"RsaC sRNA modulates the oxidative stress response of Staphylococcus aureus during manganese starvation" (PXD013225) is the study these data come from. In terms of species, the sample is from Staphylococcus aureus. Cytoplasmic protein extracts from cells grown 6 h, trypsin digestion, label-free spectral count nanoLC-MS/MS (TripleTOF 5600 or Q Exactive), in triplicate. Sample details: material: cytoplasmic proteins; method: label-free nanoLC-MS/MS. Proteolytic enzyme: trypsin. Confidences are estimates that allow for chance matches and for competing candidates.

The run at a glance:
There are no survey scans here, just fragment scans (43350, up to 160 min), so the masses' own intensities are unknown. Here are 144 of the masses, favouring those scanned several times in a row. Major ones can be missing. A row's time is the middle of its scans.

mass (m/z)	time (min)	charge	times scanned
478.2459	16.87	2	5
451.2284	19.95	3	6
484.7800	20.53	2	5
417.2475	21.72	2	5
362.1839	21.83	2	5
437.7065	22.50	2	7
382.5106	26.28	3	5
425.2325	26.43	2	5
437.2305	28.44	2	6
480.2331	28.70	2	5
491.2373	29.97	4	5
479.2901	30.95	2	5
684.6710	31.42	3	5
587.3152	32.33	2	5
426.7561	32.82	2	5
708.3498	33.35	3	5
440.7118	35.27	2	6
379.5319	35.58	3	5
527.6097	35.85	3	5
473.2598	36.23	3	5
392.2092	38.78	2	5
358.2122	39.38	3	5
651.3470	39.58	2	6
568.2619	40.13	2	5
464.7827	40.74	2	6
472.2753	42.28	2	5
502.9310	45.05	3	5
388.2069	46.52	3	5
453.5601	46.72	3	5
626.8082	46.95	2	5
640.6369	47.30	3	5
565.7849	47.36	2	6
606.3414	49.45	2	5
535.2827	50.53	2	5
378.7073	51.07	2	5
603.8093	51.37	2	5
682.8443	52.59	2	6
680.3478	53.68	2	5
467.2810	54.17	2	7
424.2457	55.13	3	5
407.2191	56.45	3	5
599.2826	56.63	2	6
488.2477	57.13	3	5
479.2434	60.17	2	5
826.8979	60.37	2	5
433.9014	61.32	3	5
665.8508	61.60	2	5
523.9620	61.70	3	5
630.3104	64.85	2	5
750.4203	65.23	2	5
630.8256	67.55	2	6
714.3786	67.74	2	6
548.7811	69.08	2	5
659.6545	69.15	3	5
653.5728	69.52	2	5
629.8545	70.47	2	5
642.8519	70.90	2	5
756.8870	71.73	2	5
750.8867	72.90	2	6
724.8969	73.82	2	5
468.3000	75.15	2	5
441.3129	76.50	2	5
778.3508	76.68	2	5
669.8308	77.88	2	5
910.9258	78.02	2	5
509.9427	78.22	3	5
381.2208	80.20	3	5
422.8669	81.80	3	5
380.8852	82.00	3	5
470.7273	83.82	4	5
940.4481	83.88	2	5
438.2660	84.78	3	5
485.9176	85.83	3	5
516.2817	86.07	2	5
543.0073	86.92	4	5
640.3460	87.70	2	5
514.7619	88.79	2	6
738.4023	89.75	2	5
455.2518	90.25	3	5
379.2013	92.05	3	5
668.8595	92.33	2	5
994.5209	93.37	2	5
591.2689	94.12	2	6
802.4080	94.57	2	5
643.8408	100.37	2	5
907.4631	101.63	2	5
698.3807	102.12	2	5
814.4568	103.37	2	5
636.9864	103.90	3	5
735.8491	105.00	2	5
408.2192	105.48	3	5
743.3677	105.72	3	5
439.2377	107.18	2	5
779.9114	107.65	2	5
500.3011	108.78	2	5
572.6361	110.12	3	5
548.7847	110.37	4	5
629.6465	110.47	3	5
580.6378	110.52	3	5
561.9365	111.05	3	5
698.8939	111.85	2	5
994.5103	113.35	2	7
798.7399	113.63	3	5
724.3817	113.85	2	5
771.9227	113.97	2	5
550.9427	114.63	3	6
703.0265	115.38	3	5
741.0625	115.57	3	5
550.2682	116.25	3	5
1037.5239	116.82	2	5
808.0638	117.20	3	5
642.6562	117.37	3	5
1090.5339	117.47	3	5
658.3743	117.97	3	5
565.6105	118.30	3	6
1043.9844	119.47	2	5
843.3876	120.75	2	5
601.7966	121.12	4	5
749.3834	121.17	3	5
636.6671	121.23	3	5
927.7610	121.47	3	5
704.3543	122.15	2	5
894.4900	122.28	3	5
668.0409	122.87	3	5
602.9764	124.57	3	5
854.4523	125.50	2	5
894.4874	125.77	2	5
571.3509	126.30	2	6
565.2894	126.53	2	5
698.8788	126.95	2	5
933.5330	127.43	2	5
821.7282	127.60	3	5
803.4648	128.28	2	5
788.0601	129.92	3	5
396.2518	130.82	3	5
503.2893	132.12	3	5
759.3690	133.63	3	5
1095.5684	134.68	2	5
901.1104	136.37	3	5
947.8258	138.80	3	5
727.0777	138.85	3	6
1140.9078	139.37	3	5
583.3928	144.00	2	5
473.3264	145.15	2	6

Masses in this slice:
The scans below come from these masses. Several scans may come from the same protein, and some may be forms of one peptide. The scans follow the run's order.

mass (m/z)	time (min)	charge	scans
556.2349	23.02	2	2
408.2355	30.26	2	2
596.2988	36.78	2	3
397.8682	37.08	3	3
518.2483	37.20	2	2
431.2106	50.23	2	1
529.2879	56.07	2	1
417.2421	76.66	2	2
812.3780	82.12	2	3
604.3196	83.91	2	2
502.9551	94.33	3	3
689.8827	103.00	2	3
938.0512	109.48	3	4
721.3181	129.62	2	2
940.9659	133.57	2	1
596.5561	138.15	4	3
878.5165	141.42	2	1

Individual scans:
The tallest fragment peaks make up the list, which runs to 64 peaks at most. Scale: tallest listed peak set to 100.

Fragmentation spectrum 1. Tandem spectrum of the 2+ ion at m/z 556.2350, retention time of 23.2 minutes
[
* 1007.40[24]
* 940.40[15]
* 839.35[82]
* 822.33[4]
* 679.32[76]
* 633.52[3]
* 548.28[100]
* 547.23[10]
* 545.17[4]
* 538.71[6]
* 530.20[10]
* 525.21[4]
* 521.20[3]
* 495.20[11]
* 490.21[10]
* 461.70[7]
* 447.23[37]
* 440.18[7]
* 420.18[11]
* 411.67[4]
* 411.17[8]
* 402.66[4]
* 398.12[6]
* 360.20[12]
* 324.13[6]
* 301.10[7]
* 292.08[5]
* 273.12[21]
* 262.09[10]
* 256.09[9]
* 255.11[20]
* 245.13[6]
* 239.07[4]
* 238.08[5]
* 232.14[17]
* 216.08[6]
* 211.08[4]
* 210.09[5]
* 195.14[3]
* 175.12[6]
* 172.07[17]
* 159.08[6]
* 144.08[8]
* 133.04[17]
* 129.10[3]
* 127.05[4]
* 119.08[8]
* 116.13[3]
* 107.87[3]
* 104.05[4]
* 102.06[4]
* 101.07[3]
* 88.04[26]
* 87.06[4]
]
Assigned peaks: 175.12: y1 +R, 232.14: y2 +G, 360.20: y3 +Q, 447.23: y4 +S, 548.28: y5 +T, 679.32: y6 +M, 839.35: y7 +C(+57.02), 420.18: y7 2+, 940.40: y8 +T, 172.07: b2 +NG, 273.12: b3 +T, 822.33: y7-NH3, 411.17: y7-H2O 2+, 411.67: y7-NH3 2+, 461.70: y8-H2O 2+, 490.21: y9-H2O 2+, 255.11: b3-H2O, 256.09: b3-NH3, 87.06: a1, 144.08: a2, 245.13: a3, 547.23: prec-H2O 2+, 159.08: internal GT, 262.09: internal TC(+57.02), 292.08: internal C(+57.02)M, 101.07: immonium Q, 104.05: immonium M, 133.04: immonium C(cam)
Suggested sequence: NGTC(+57.02)MTSQGR
Match confidence: very high, 99%
From: Queuine tRNA-ribosyltransferase (tgt, P66904)

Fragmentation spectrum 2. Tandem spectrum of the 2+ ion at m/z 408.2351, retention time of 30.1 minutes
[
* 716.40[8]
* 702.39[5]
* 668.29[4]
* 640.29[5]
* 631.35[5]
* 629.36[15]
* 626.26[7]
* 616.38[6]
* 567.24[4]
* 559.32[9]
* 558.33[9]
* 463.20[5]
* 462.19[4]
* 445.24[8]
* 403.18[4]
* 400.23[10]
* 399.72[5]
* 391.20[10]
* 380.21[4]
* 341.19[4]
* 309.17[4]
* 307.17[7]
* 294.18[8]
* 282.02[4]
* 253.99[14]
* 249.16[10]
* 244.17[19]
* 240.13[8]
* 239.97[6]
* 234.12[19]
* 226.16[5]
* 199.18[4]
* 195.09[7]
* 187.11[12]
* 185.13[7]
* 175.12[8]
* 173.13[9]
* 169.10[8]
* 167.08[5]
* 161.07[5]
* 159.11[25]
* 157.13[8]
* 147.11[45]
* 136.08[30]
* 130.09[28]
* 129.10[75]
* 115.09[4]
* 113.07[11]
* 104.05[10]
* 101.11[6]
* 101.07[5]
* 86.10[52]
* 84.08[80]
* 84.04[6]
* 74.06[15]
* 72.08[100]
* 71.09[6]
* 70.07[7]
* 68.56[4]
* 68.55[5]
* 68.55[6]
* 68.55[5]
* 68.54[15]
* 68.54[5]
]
Assigned peaks: 147.11: y1 +K, 244.17: y2 +P, 445.24: y4 +SN, 558.33: y5 +L, 629.36: y6 +A, 716.40: y7 +S, 187.11: b2 +VS, 129.10: y1-H2O, 130.09: y1-NH3, 226.16: y2-H2O, 169.10: b2-H2O, 240.13: b3-H2O, 159.11: a2, 157.13: internal AL-CO, 185.13: internal AL, 70.07: immonium P, 72.08: immonium V, 84.08: immonium K-NH3, 86.10: immonium L/I, 101.11: immonium K
Suggested sequence: VSALSNPK
Match confidence: very high, 99%
From: Putative phi PVL-like protein (NCTC7878_02733, A0A2W2XVH6)

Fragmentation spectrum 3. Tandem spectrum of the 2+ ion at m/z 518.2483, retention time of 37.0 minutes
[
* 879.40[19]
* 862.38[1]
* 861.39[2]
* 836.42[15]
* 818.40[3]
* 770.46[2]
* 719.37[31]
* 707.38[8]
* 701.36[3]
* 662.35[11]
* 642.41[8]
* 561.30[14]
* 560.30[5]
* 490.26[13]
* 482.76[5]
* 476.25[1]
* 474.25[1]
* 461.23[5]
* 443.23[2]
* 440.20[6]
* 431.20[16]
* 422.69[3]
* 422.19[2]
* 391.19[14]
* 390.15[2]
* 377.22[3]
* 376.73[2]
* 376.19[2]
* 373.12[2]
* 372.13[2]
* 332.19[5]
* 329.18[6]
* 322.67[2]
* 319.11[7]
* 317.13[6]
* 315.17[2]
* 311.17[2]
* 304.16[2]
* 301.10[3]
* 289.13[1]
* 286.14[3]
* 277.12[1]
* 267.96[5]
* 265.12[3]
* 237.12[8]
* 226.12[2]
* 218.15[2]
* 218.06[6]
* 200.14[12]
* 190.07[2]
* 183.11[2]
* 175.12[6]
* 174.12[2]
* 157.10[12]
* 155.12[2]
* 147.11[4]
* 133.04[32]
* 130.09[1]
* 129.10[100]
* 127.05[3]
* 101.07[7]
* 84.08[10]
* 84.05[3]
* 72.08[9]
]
Assigned peaks: 175.12: y1 +R, 304.16: y2 +E, 391.19: y3 +S, 490.26: y4 +V, 561.30: y5 +A, 662.35: y6 +T, 719.37: y7 +G, 879.40: y8 +C(+57.02), 440.20: y8 2+, 157.10: b2 +GV, 317.13: b3 +C(+57.02), 861.39: b9, 322.67: y6-H2O 2+, 701.36: y7-H2O, 862.38: y8-NH3, 431.20: y8-H2O 2+, 129.10: a2, 289.13: a3, 190.07: internal C(+57.02)G-CO, 218.06: internal C(+57.02)G, 301.10: internal C(+57.02)GT-H2O, 319.11: internal C(+57.02)GT, 329.18: internal GTAV, 390.15: internal C(+57.02)GTA, 72.08: immonium V, 84.05: immonium E-H2O, 133.04: immonium C(cam)
Suggested sequence: GVC(+57.02)GTAVSER
Match confidence: very high, 99%
From: Free methionine-(R)-sulfoxide reductase (QU38_08345, A0AA40JLZ7)

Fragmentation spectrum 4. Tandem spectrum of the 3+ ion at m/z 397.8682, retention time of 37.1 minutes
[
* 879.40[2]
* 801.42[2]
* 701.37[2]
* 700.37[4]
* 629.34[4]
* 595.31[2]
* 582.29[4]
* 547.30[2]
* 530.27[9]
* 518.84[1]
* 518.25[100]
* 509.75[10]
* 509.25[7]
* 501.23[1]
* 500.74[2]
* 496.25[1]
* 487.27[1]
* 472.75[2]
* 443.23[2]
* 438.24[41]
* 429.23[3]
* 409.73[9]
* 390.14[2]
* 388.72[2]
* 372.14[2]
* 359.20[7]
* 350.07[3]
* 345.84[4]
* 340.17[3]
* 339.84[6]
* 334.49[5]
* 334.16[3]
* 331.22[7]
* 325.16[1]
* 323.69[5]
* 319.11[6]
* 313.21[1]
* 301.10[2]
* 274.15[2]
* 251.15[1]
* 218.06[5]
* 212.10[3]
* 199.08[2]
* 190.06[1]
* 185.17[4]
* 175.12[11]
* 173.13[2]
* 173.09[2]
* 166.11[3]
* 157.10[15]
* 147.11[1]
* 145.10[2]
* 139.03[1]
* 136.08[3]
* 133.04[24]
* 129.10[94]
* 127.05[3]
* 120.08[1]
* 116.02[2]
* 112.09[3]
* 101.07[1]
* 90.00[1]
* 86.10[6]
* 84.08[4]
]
Against scan 3, the neutral mass is about 156.10 Da heavier. Shared peaks include scan 3's b2 and y1. Shifted by that mass, divided by the ion's charge: scan 3's y3 to 547.30 (y4 here), y8 2+ to 518.25 (y9 2+ here).
Assigned peaks: 175.12: y1 +R, 331.22: y2 +R, 166.11: y2 2+, 547.30: y4 +SE, 274.15: y4 2+, 323.69: y5 2+ +V, 359.20: y6 2+ +A, 409.73: y7 2+ +T, 438.24: y8 2+ +G, 518.25: y9 2+ +C(+57.02), 345.84: y9 3+, 157.10: b2 +GV, 509.25: b10 2+, 313.21: y2-H2O, 443.23: y3-NH3, 530.27: y4-NH3, 629.34: y5-NH3, 700.37: y6-NH3, 801.42: y7-NH3, 429.23: y8-H2O 2+, 509.75: y9-NH3 2+, 129.10: a2, 145.10: internal TA-CO, 173.09: internal TA, 190.06: internal C(+57.02)G-CO, 218.06: internal C(+57.02)G, 301.10: internal C(+57.02)GT-H2O, 319.11: internal C(+57.02)GT, 390.14: internal C(+57.02)GTA, 112.09: immonium R-NH3, 133.04: immonium C(cam)
Suggested sequence: GVC(+57.02)GTAVSERR
Match confidence: very high, 99%
From: Free methionine-(R)-sulfoxide reductase (QU38_08345, A0AA40JLZ7)

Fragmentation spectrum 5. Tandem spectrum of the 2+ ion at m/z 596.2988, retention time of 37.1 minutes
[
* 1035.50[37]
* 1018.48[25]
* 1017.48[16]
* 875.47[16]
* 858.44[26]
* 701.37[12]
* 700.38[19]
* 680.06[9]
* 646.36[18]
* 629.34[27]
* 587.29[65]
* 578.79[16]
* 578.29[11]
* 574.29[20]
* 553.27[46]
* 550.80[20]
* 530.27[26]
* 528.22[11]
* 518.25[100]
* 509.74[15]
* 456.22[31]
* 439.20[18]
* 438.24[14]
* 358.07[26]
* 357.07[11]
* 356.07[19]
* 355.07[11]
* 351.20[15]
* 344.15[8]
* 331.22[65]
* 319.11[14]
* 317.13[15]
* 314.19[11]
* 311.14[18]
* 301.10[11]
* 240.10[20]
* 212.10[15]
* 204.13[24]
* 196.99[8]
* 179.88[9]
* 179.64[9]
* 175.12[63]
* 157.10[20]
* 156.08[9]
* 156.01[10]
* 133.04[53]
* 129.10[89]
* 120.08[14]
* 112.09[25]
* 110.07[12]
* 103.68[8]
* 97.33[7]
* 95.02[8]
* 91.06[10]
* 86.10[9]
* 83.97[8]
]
Same neutral mass as scan 4, at another charge and at about the same time. Recurring here: scan 4's b2, y1, y2, y8 2+ and y9 2+.
Assigned peaks: 175.12: y1 +R, 331.22: y2 +R, 646.36: y5 +VSE, 875.47: y8 +GTA, 438.24: y8 2+, 1035.50: y9 +C(+57.02), 518.25: y9 2+, 157.10: b2 +GV, 317.13: b3 +C(+57.02), 1017.48: b10, 314.19: y2-NH3, 530.27: y4-NH3, 629.34: y5-NH3, 858.44: y8-NH3, 1018.48: y9-NH3, 509.74: y9-NH3 2+, 528.22: b6-H2O, 129.10: a2, 587.29: prec-H2O 2+, 301.10: internal C(+57.02)GT-H2O, 319.11: internal C(+57.02)GT, 112.09: immonium R-NH3, 133.04: immonium C(cam)
Suggested sequence: GVC(+57.02)GTAVSERR
Match confidence: very high, 99%
From: Free methionine-(R)-sulfoxide reductase (QU38_08345, A0AA40JLZ7)

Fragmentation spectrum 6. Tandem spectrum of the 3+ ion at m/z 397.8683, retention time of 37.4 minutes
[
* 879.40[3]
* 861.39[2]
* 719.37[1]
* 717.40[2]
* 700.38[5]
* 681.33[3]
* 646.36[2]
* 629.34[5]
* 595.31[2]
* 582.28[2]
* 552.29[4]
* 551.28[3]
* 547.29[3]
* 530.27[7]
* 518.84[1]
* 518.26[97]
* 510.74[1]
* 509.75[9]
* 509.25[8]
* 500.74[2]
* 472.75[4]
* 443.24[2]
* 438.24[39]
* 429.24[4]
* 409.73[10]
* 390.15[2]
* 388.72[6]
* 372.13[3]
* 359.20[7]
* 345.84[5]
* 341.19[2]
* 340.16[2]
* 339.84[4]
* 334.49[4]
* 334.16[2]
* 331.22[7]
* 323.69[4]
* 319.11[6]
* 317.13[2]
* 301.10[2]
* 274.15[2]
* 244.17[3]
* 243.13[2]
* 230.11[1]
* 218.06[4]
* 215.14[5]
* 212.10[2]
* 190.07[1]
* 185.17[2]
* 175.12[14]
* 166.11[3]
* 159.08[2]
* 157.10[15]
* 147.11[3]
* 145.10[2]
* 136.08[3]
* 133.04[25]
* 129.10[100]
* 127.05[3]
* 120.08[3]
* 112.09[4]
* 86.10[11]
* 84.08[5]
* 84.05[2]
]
The same neutral mass as scan 5, at another charge and at about the same time. Shared peaks include that scan's b2, b3, y1, y2, y5, y8 2+ and y9 2+.
Assigned peaks: 175.12: y1 +R, 331.22: y2 +R, 166.11: y2 2+, 547.29: y4 +SE, 274.15: y4 2+, 646.36: y5 +V, 323.69: y5 2+, 717.40: y6 +A, 359.20: y6 2+, 409.73: y7 2+ +T, 438.24: y8 2+ +G, 518.26: y9 2+ +C(+57.02), 345.84: y9 3+, 157.10: b2 +GV, 317.13: b3 +C(+57.02), 509.25: b10 2+, 443.24: y3-NH3, 530.27: y4-NH3, 629.34: y5-NH3, 700.38: y6-NH3, 429.24: y8-H2O 2+, 509.75: y9-NH3 2+, 500.74: b10-NH3 2+, 129.10: a2, 159.08: internal GT, 190.07: internal C(+57.02)G-CO, 212.10: internal GTA-H2O, 218.06: internal C(+57.02)G, 230.11: internal GTA, 301.10: internal C(+57.02)GT-H2O, 319.11: internal C(+57.02)GT, 390.15: internal C(+57.02)GTA, 84.05: immonium E-H2O, 112.09: immonium R-NH3, 133.04: immonium C(cam)
Suggested sequence: GVC(+57.02)GTAVSERR
Match confidence: very high, 99%
From: Free methionine-(R)-sulfoxide reductase (QU38_08345, A0AA40JLZ7)

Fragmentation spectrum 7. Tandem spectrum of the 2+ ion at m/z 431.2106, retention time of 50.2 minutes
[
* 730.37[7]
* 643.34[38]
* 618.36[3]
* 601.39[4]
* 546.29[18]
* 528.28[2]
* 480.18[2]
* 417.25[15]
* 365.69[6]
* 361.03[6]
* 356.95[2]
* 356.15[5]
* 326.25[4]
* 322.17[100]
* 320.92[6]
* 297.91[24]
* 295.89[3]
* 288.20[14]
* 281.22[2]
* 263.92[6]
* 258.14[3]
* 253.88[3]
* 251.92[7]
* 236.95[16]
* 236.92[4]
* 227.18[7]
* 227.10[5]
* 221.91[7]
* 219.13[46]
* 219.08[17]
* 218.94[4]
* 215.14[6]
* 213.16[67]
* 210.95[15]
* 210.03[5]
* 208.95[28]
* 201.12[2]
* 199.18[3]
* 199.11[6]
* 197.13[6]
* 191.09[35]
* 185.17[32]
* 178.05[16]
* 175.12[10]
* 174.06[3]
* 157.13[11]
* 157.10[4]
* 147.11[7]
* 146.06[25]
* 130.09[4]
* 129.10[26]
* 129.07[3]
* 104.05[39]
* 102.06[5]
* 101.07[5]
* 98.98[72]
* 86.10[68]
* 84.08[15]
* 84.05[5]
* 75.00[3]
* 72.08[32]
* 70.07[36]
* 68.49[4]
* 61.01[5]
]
Assigned peaks: 175.12: y1 +R, 288.20: y2 +L, 417.25: y3 +E, 546.29: y4 +E, 643.34: y5 +P, 322.17: y5 2+, 730.37: y6 +S, 365.69: y6 2+, 219.08: b2 +MS, 528.28: y4-H2O, 191.09: a2, 199.11: internal PE-CO, 227.10: internal PE, 356.15: internal PEE, 70.07: immonium P, 84.05: immonium E-H2O, 86.10: immonium L/I, 102.06: immonium E, 104.05: immonium M
Suggested sequence: MSPEELR
Match confidence: moderate, 70%
Alternative assignments: MSPEEIR - very low, 25%
From: Queuine tRNA-ribosyltransferase (tgt, P66904) (or a close relative)

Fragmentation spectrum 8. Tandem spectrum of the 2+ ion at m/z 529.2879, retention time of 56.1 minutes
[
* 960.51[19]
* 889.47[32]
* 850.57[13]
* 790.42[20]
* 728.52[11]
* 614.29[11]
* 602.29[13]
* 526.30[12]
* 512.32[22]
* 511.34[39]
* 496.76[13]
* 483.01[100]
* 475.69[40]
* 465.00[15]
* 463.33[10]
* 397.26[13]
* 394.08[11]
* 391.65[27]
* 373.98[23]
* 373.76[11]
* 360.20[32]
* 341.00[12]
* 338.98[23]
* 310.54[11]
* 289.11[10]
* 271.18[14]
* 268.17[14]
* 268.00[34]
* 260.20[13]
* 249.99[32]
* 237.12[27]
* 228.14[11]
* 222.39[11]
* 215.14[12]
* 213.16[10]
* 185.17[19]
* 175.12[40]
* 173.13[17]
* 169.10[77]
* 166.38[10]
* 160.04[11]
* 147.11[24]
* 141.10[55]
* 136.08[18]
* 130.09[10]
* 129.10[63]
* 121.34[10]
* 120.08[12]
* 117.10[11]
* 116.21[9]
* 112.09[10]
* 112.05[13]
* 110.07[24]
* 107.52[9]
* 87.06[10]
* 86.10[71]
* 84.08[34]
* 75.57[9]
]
Assigned peaks: 147.11: y1 +K, 260.20: y2 +I, 397.26: y3 +H, 526.30: y4 +E, 790.42: y6 +TY, 889.47: y7 +V, 960.51: y8 +A, 169.10: b2 +PA, 268.17: b3 +V, 129.10: y1-H2O, 130.09: y1-NH3, 141.10: a2, 84.08: immonium K-NH3, 86.10: immonium L/I, 110.07: immonium H, 136.08: immonium Y
Suggested sequence: PAVTYEHIK
Match confidence: very high, 99%
From: Queuine tRNA-ribosyltransferase (tgt, P66904)

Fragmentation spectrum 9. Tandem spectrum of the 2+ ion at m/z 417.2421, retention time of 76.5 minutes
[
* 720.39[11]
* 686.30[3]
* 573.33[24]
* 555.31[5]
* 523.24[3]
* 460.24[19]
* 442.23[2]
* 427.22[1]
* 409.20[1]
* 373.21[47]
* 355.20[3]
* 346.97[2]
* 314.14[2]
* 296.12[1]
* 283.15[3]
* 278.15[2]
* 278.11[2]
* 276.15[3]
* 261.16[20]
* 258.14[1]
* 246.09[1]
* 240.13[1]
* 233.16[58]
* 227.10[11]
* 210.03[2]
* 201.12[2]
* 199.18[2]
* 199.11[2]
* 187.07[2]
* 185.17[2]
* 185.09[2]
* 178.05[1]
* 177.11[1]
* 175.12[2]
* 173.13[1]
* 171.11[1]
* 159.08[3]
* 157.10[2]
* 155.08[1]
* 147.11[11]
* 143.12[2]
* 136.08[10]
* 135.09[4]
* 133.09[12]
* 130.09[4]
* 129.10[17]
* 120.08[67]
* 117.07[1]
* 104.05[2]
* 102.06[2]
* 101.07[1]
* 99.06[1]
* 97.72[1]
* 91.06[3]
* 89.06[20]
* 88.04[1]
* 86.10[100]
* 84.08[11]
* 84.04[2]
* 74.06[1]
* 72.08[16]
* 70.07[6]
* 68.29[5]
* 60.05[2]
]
Assigned peaks: 147.11: y1 +K, 276.15: y2 +E, 373.21: y3 +P, 460.24: y4 +S, 573.33: y5 +L, 720.39: y6 +F, 261.16: b2 +LF, 129.10: y1-H2O, 130.09: y1-NH3, 258.14: y2-H2O, 355.20: y3-H2O, 442.23: y4-H2O, 555.31: y5-H2O, 233.16: a2, 157.10: internal SP-CO, 173.13: internal LS-CO, 185.09: internal SP, 199.11: internal PE-CO, 201.12: internal LS, 227.10: internal PE, 296.12: internal SPE-H2O, 314.14: internal SPE, 427.22: internal LSPE, 60.05: immonium S, 70.07: immonium P, 84.04: immonium E-H2O, 84.08: immonium K-NH3, 86.10: immonium L/I, 102.06: immonium E, 120.08: immonium F
Suggested sequence: LFLSPEK
Match confidence: very high, 99%
From: Queuine tRNA-ribosyltransferase (tgt, P66904)

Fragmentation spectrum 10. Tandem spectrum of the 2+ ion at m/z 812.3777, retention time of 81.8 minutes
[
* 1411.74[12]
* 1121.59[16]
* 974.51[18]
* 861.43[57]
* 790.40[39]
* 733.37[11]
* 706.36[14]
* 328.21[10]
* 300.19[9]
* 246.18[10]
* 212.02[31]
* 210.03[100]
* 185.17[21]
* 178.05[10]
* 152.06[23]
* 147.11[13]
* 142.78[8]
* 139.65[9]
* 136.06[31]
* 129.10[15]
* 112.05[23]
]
Assigned peaks: none
Suggested sequence: unidentified

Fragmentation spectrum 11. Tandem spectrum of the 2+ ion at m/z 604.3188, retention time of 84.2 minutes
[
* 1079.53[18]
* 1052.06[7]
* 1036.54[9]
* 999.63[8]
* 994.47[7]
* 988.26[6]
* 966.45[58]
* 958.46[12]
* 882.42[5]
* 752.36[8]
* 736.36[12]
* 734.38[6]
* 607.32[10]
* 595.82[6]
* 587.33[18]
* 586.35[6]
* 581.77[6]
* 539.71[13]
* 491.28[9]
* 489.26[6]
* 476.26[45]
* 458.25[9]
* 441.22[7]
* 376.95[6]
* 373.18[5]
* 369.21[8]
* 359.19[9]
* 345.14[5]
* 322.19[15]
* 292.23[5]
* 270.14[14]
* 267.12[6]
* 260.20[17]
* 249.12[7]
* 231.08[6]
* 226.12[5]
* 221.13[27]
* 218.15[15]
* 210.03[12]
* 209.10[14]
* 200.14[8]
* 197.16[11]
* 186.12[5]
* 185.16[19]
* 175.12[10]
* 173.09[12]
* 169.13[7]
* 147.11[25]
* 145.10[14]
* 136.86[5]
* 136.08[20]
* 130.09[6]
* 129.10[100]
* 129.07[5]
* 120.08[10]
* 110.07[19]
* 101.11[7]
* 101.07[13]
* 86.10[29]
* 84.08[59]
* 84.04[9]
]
Assigned peaks: 175.12: y1 +R, 322.19: y2 +F, 607.32: y5 +GVE, 736.36: y6 +E, 966.45: y8 +TE, 1079.53: y9 +I, 101.11: a1, 84.04: immonium E-H2O, 84.08: immonium K-NH3, 86.10: immonium L/I, 120.08: immonium F
Suggested sequence: KITEEGVEFR
Match confidence: very high, 99%
From: Queuine tRNA-ribosyltransferase (tgt, P66904)

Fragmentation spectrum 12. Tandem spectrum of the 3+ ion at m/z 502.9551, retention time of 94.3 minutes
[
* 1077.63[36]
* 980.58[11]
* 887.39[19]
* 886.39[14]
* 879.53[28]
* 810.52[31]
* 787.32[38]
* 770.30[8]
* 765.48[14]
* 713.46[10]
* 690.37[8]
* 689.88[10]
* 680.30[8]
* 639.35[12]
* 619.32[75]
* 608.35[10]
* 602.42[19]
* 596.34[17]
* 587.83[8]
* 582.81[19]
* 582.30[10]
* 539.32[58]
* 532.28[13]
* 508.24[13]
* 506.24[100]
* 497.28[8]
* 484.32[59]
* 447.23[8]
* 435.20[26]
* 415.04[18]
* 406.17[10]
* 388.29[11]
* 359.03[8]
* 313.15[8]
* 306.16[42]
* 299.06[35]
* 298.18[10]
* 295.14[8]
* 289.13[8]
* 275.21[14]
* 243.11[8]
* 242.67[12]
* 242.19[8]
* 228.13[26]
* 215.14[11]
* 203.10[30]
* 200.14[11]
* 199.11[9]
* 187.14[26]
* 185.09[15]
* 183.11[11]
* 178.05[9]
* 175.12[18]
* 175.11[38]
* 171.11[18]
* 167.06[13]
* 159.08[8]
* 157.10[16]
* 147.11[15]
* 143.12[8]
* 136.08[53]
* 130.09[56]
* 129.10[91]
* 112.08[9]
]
Assigned peaks: 147.11: y1 +K, 275.21: y2 +K, 388.29: y3 +L, 602.42: y5 +TL, 765.48: y6 +Y, 879.53: y7 +N, 980.58: y8 +T, 1077.63: y9 +P, 539.32: y9 2+, 596.34: y10 2+ +N, 203.10: b2 +TT, 129.10: y1-H2O, 130.09: y1-NH3, 587.83: y10-NH3 2+, 185.09: b2-H2O, 298.18: b3-H2O, 175.11: a2, 497.28: prec-NH3 3+, 295.14: internal NPT-H2O, 313.15: internal NPT, 136.08: immonium Y
Suggested sequence: TTINPTNYTLLKK
Match confidence: very high, 99%
From: Free methionine-(R)-sulfoxide reductase (QU38_08345, A0AA40JLZ7)
Probably co-isolated: NKENADDVIAEMR (3+), giving 175.12: y1, 306.16: y2, 435.20: y3, 506.24: y4, 619.32: y5, 787.32: b7, 886.39: b8

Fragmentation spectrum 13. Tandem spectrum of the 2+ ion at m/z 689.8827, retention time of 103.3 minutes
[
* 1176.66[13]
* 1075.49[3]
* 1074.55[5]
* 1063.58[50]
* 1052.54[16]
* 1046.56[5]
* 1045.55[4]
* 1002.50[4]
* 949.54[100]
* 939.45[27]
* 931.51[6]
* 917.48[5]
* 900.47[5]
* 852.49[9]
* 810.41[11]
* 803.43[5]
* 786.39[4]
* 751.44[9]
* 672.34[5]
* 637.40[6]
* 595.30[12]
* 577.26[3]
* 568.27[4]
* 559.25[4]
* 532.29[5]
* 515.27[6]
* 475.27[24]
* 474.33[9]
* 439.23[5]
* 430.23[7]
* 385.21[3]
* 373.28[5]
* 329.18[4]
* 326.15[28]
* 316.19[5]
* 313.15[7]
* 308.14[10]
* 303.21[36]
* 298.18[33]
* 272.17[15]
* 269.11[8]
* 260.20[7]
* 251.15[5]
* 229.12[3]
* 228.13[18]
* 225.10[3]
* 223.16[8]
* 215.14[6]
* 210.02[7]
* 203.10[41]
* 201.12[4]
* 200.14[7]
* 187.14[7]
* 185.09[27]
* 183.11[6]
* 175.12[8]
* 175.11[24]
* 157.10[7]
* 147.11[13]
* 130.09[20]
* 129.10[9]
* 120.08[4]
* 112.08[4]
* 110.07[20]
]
Relative to scan 12, this peptide measures about 128.09 Da lighter. Shared peaks include that scan's b2 and y1. Moved by the same mass: scan 12's y3 to 260.20 (y2 here), y5 to 474.33 (y4 here), y6 to 637.40 (y5 here), y7 to 751.44 (y6 here), y8 to 852.49 (y7 here).
Assigned peaks: 147.11: y1 +K, 260.20: y2 +L, 373.28: y3 +L, 474.33: y4 +T, 637.40: y5 +Y, 751.44: y6 +N, 852.49: y7 +T, 949.54: y8 +P, 475.27: y8 2+, 1063.58: y9 +N, 532.29: y9 2+, 1176.66: y10 +I, 203.10: b2 +TT, 316.19: b3 +I, 430.23: b4 +N, 129.10: y1-H2O, 130.09: y1-NH3, 1046.56: y9-NH3, 185.09: b2-H2O, 298.18: b3-H2O, 175.11: a2, 187.14: internal TI-CO, 200.14: internal IN-CO, 215.14: internal TI, 228.13: internal IN, 313.15: internal NPT, 329.18: internal TIN, 577.26: internal PTNYT
Suggested sequence: TTINPTNYTLLK
Match confidence: very high, 99%
From: Free methionine-(R)-sulfoxide reductase (QU38_08345, A0AA40JLZ7)

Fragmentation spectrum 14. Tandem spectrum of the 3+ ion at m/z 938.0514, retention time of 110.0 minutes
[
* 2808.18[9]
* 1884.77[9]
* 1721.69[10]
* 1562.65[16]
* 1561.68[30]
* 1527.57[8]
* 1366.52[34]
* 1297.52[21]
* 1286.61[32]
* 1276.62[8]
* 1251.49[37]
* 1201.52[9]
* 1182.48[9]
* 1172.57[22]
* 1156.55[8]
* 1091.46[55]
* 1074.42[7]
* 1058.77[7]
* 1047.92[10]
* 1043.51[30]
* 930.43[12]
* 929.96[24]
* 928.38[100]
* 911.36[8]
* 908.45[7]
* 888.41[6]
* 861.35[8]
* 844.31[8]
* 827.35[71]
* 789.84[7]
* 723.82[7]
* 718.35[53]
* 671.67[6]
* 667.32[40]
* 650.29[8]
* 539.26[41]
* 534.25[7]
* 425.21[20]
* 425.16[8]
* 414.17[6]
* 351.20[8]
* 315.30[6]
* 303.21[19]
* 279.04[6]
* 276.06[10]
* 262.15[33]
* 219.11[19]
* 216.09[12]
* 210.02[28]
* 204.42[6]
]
Assigned peaks: 262.15: y2 +SR, 425.21: y3 +Y, 539.26: y4 +N, 667.32: y5 +Q, 827.35: y6 +C(+57.02), 414.17: y6 2+, 928.38: y7 +T, 1091.46: y8 +Y, 1251.49: y9 +C(+57.02), 1366.52: y10 +D, 1047.92: y16 2+, 1297.52: y20 2+, 219.11: b2 +FA, 718.35: b6, 1043.51: b9 +PLD, 1172.57: b10 +E, 1286.61: b11 +N, 723.82: b12 2+ +C(+57.02), 1561.68: b13 +D, 1721.69: b14 +C(+57.02), 861.35: b14 2+, 1884.77: b15 +Y, 650.29: y5-NH3, 911.36: y7-NH3, 1074.42: y8-NH3, 276.06: internal C(+57.02)D
Suggested sequence: FADDLRPLDENC(+57.02)DC(+57.02)YTC(+57.02)QNYSR
Match confidence: very high, 99%
From: Queuine tRNA-ribosyltransferase (tgt, P66904)

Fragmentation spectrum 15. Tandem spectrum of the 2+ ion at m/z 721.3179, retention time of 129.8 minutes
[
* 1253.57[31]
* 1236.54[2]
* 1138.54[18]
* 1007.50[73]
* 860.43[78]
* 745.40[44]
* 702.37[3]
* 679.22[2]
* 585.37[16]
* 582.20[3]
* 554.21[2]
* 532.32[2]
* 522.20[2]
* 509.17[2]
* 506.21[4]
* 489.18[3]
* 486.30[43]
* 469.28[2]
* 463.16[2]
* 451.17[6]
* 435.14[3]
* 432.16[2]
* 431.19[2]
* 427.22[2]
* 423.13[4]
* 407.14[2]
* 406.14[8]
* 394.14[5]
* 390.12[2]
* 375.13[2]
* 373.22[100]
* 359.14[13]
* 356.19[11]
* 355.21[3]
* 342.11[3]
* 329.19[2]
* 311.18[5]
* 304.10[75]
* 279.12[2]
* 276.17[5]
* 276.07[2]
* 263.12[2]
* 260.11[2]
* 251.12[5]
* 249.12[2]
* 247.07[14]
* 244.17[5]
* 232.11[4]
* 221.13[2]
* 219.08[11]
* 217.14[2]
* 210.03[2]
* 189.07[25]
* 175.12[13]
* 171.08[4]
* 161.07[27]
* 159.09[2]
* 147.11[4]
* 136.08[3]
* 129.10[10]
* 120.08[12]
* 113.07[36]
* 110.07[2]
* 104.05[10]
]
Assigned peaks: 175.12: y1 +R, 276.17: y2 +T, 373.22: y3 +P, 486.30: y4 +L, 585.37: y5 +V, 745.40: y6 +C(+57.02), 860.43: y7 +D, 1007.50: y8 +F, 1138.54: y9 +M, 1253.57: y10 +D, 189.07: b2 +GM, 304.10: b3 +D, 435.14: b4 +M, 582.20: b5 +F, 355.21: y3-H2O, 356.19: y3-NH3, 469.28: y4-NH3, 1236.54: y10-NH3, 679.22: b6-H2O, 161.07: a2, 407.14: a4, 554.21: a5, 219.08: internal MD-CO, 232.11: internal C(+57.02)V-CO, 247.07: internal MD, 251.12: internal MF-CO, 260.11: internal C(+57.02)V, 276.07: internal DC(+57.02), 279.12: internal MF, 375.13: internal DC(+57.02)V, 394.14: internal DMF, 423.13: internal FDC(+57.02), 509.17: internal DMFD, 522.20: internal FDC(+57.02)V, 104.05: immonium M, 120.08: immonium F
Suggested sequence: GMDMFDC(+57.02)VLPTR
Match confidence: very high, 99%
From: Queuine tRNA-ribosyltransferase (tgt, P66904)

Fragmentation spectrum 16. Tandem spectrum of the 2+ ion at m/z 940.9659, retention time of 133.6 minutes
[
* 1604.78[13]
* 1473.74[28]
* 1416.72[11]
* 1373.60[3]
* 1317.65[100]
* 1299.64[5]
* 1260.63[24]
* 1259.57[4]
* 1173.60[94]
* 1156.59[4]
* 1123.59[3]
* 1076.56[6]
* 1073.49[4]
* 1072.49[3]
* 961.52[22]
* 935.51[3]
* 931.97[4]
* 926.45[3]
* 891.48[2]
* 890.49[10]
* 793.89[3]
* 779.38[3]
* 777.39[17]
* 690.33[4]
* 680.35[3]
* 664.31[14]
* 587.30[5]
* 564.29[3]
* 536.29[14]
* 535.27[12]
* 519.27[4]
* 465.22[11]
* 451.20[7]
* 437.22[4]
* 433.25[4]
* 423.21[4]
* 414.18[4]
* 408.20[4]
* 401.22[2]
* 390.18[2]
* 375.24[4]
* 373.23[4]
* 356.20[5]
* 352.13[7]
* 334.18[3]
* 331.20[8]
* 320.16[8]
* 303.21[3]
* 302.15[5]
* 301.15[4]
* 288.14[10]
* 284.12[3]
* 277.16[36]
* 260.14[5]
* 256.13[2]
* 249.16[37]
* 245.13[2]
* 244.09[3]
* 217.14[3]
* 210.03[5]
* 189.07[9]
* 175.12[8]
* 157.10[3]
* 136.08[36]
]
Assigned peaks: 175.12: y1 +R, 375.24: y3 +SI, 535.27: y4 +C(+57.02), 664.31: y5 +E, 777.39: y6 +I, 890.49: y7 +L, 961.52: y8 +A, 1076.56: y9 +D, 1173.60: y10 +P, 587.30: y10 2+, 1260.63: y11 +S, 1317.65: y12 +G, 1416.72: y13 +V, 1473.74: y14 +G, 1604.78: y15 +M, 277.16: b2 +YL, 408.20: b3 +M, 465.22: b4 +G, 564.29: b5 +V, 1299.64: y12-H2O, 793.89: y15-H2O 2+, 690.33: b7-H2O, 249.16: a2, 437.22: a4, 536.29: a5, 157.10: internal GV, 189.07: internal MG, 217.14: internal LM-CO, 245.13: internal LM, 284.12: internal PDA, 288.14: internal MGV, 301.15: internal GVGS, 302.15: internal LMG, 401.22: internal LMGV, 136.08: immonium Y
Suggested sequence: YLMGVGSPDALIEC(+57.02)SIR
Match confidence: very high, 99%
From: Queuine tRNA-ribosyltransferase (tgt, P66904)

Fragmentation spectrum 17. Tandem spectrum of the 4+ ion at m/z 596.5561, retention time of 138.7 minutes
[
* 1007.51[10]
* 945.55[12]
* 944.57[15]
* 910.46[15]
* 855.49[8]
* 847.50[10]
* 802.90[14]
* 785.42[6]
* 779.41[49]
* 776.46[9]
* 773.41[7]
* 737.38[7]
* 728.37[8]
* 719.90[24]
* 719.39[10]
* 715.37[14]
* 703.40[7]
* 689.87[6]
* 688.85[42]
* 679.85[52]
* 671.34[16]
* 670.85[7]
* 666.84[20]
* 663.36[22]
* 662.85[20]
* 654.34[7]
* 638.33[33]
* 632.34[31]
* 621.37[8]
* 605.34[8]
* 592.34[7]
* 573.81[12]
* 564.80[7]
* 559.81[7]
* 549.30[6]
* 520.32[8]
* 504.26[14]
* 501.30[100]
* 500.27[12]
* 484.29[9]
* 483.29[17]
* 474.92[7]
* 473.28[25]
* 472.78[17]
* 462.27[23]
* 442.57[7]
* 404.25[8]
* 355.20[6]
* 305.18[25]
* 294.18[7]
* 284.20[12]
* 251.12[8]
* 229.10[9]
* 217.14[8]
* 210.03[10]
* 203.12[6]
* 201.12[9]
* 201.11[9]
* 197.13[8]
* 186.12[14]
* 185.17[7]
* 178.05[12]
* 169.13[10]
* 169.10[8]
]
Assigned peaks: 305.18: y3 +GTK, 404.25: y4 +V, 501.30: y5 +P, 632.34: y6 +M, 779.41: y7 +F, 910.46: y8 +M, 1007.51: y9 +P, 504.26: y9 2+, 284.20: b3 +LGI, 520.32: b5 +VH, 621.37: b6 +T, 855.49: b8 +PH, 500.27: b10 2+ +GS, 573.81: b11 2+ +F, 638.33: b12 2+ +E, 688.85: b13 2+ +T, 737.38: b14 2+ +P, 802.90: b15 2+ +M, 483.29: y5-H2O, 564.80: b11-H2O 2+, 679.85: b13-H2O 2+, 728.37: b14-H2O 2+, 169.13: internal PV-CO, 197.13: internal PV, 201.11: internal PM-CO, 229.10: internal PM, 355.20: internal PVGT
Suggested sequence: LGIVHTPHGSFETPMFMPVGTK
Match confidence: very high, 99%
From: Queuine tRNA-ribosyltransferase (tgt, P66904)

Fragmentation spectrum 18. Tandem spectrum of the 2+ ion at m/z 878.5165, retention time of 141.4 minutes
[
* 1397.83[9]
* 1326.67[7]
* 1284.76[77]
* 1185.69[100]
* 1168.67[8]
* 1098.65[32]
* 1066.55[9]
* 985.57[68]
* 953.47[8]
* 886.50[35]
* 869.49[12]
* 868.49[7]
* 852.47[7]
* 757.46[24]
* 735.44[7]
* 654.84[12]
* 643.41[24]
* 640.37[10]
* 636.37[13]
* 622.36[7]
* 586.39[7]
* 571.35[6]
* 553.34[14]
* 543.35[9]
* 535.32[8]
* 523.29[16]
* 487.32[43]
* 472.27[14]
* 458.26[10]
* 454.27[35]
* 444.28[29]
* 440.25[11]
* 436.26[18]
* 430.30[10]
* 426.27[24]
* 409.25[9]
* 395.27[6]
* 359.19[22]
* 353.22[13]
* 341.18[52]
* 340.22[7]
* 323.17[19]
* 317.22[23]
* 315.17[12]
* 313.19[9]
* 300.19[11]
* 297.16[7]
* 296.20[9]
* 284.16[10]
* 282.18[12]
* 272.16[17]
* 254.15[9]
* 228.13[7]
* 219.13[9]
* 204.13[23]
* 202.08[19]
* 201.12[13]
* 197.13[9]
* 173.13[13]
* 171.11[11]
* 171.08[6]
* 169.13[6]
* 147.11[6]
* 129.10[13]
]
Assigned peaks: 147.11: y1 +K, 204.13: y2 +G, 317.22: y3 +L, 430.30: y4 +L, 487.32: y5 +G, 586.39: y6 +V, 643.41: y7 +G, 757.46: y8 +N, 886.50: y9 +E, 985.57: y10 +V, 1098.65: y11 +I, 1185.69: y12 +S, 1284.76: y13 +V, 1397.83: y14 +I, 171.11: b2 +LG, 272.16: b3 +T, 359.19: b4 +S, 472.27: b5 +I, 571.35: b6 +V, 129.10: y1-H2O, 300.19: y3-NH3, 868.49: y9-H2O, 1168.67: y12-NH3, 254.15: b3-H2O, 341.18: b4-H2O, 454.27: b5-H2O, 553.34: b6-H2O, 640.37: b7-H2O, 444.28: a5, 543.35: a6, 173.13: internal SI-CO, 201.12: internal SI
Suggested sequence: LGTSIVSIVENGVGLLGK
Match confidence: very high, 99%
From: Antibacterial protein (phenol soluble) (psm beta1, H9BRQ3)

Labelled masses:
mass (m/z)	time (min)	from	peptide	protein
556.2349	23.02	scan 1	NGTC(+57.02)MTSQGR	tgt
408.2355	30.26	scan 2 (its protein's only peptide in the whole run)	VSALSNPK	Putative phi PVL-like protein (A0A2W2XVH6) (rests on one peptide)
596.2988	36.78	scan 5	GVC(+57.02)GTAVSERR	Free methionine-(R)-sulfoxide reductase (A0AA40JLZ7)
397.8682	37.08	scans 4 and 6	GVC(+57.02)GTAVSERR	Free methionine-(R)-sulfoxide reductase (A0AA40JLZ7)
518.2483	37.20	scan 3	GVC(+57.02)GTAVSER	Free methionine-(R)-sulfoxide reductase (A0AA40JLZ7)
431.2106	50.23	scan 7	MSPEELR (I or L uncertain)	tgt (or a close relative)
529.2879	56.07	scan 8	PAVTYEHIK	tgt
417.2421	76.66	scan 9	LFLSPEK	tgt
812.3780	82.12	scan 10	not assigned	-
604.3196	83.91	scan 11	KITEEGVEFR	tgt
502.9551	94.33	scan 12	TTINPTNYTLLKK	Free methionine-(R)-sulfoxide reductase (A0AA40JLZ7)
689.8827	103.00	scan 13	TTINPTNYTLLK	Free methionine-(R)-sulfoxide reductase (A0AA40JLZ7)
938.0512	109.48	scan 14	FADDLRPLDENC(+57.02)DC(+57.02)YTC(+57.02)QNYSR	tgt
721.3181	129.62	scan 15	GMDMFDC(+57.02)VLPTR	tgt
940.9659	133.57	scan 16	YLMGVGSPDALIEC(+57.02)SIR	tgt
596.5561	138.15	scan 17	LGIVHTPHGSFETPMFMPVGTK	tgt
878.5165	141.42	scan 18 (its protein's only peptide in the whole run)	LGTSIVSIVENGVGLLGK	psm beta1 (rests on one peptide)

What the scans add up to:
- Scans 1, 7, 8, 9, 11, 14, 15, 16 and 17: 9 peptides of Queuine tRNA-ribosyltransferase (tgt, P66904). These scans cover residues 2-10, 19-40, 46-52, 108-117, 125-131, 246-274, 278-287 and 295-316 of its 379 residues. 1 of the peptides could also come from a close relative.
- Scans 3, 4, 5, 6, 12 and 13: 4 peptides of Free methionine-(R)-sulfoxide reductase (QU38_08345, A0AA40JLZ7). These scans cover residues 2-14 and 76-86 of its 154 residues.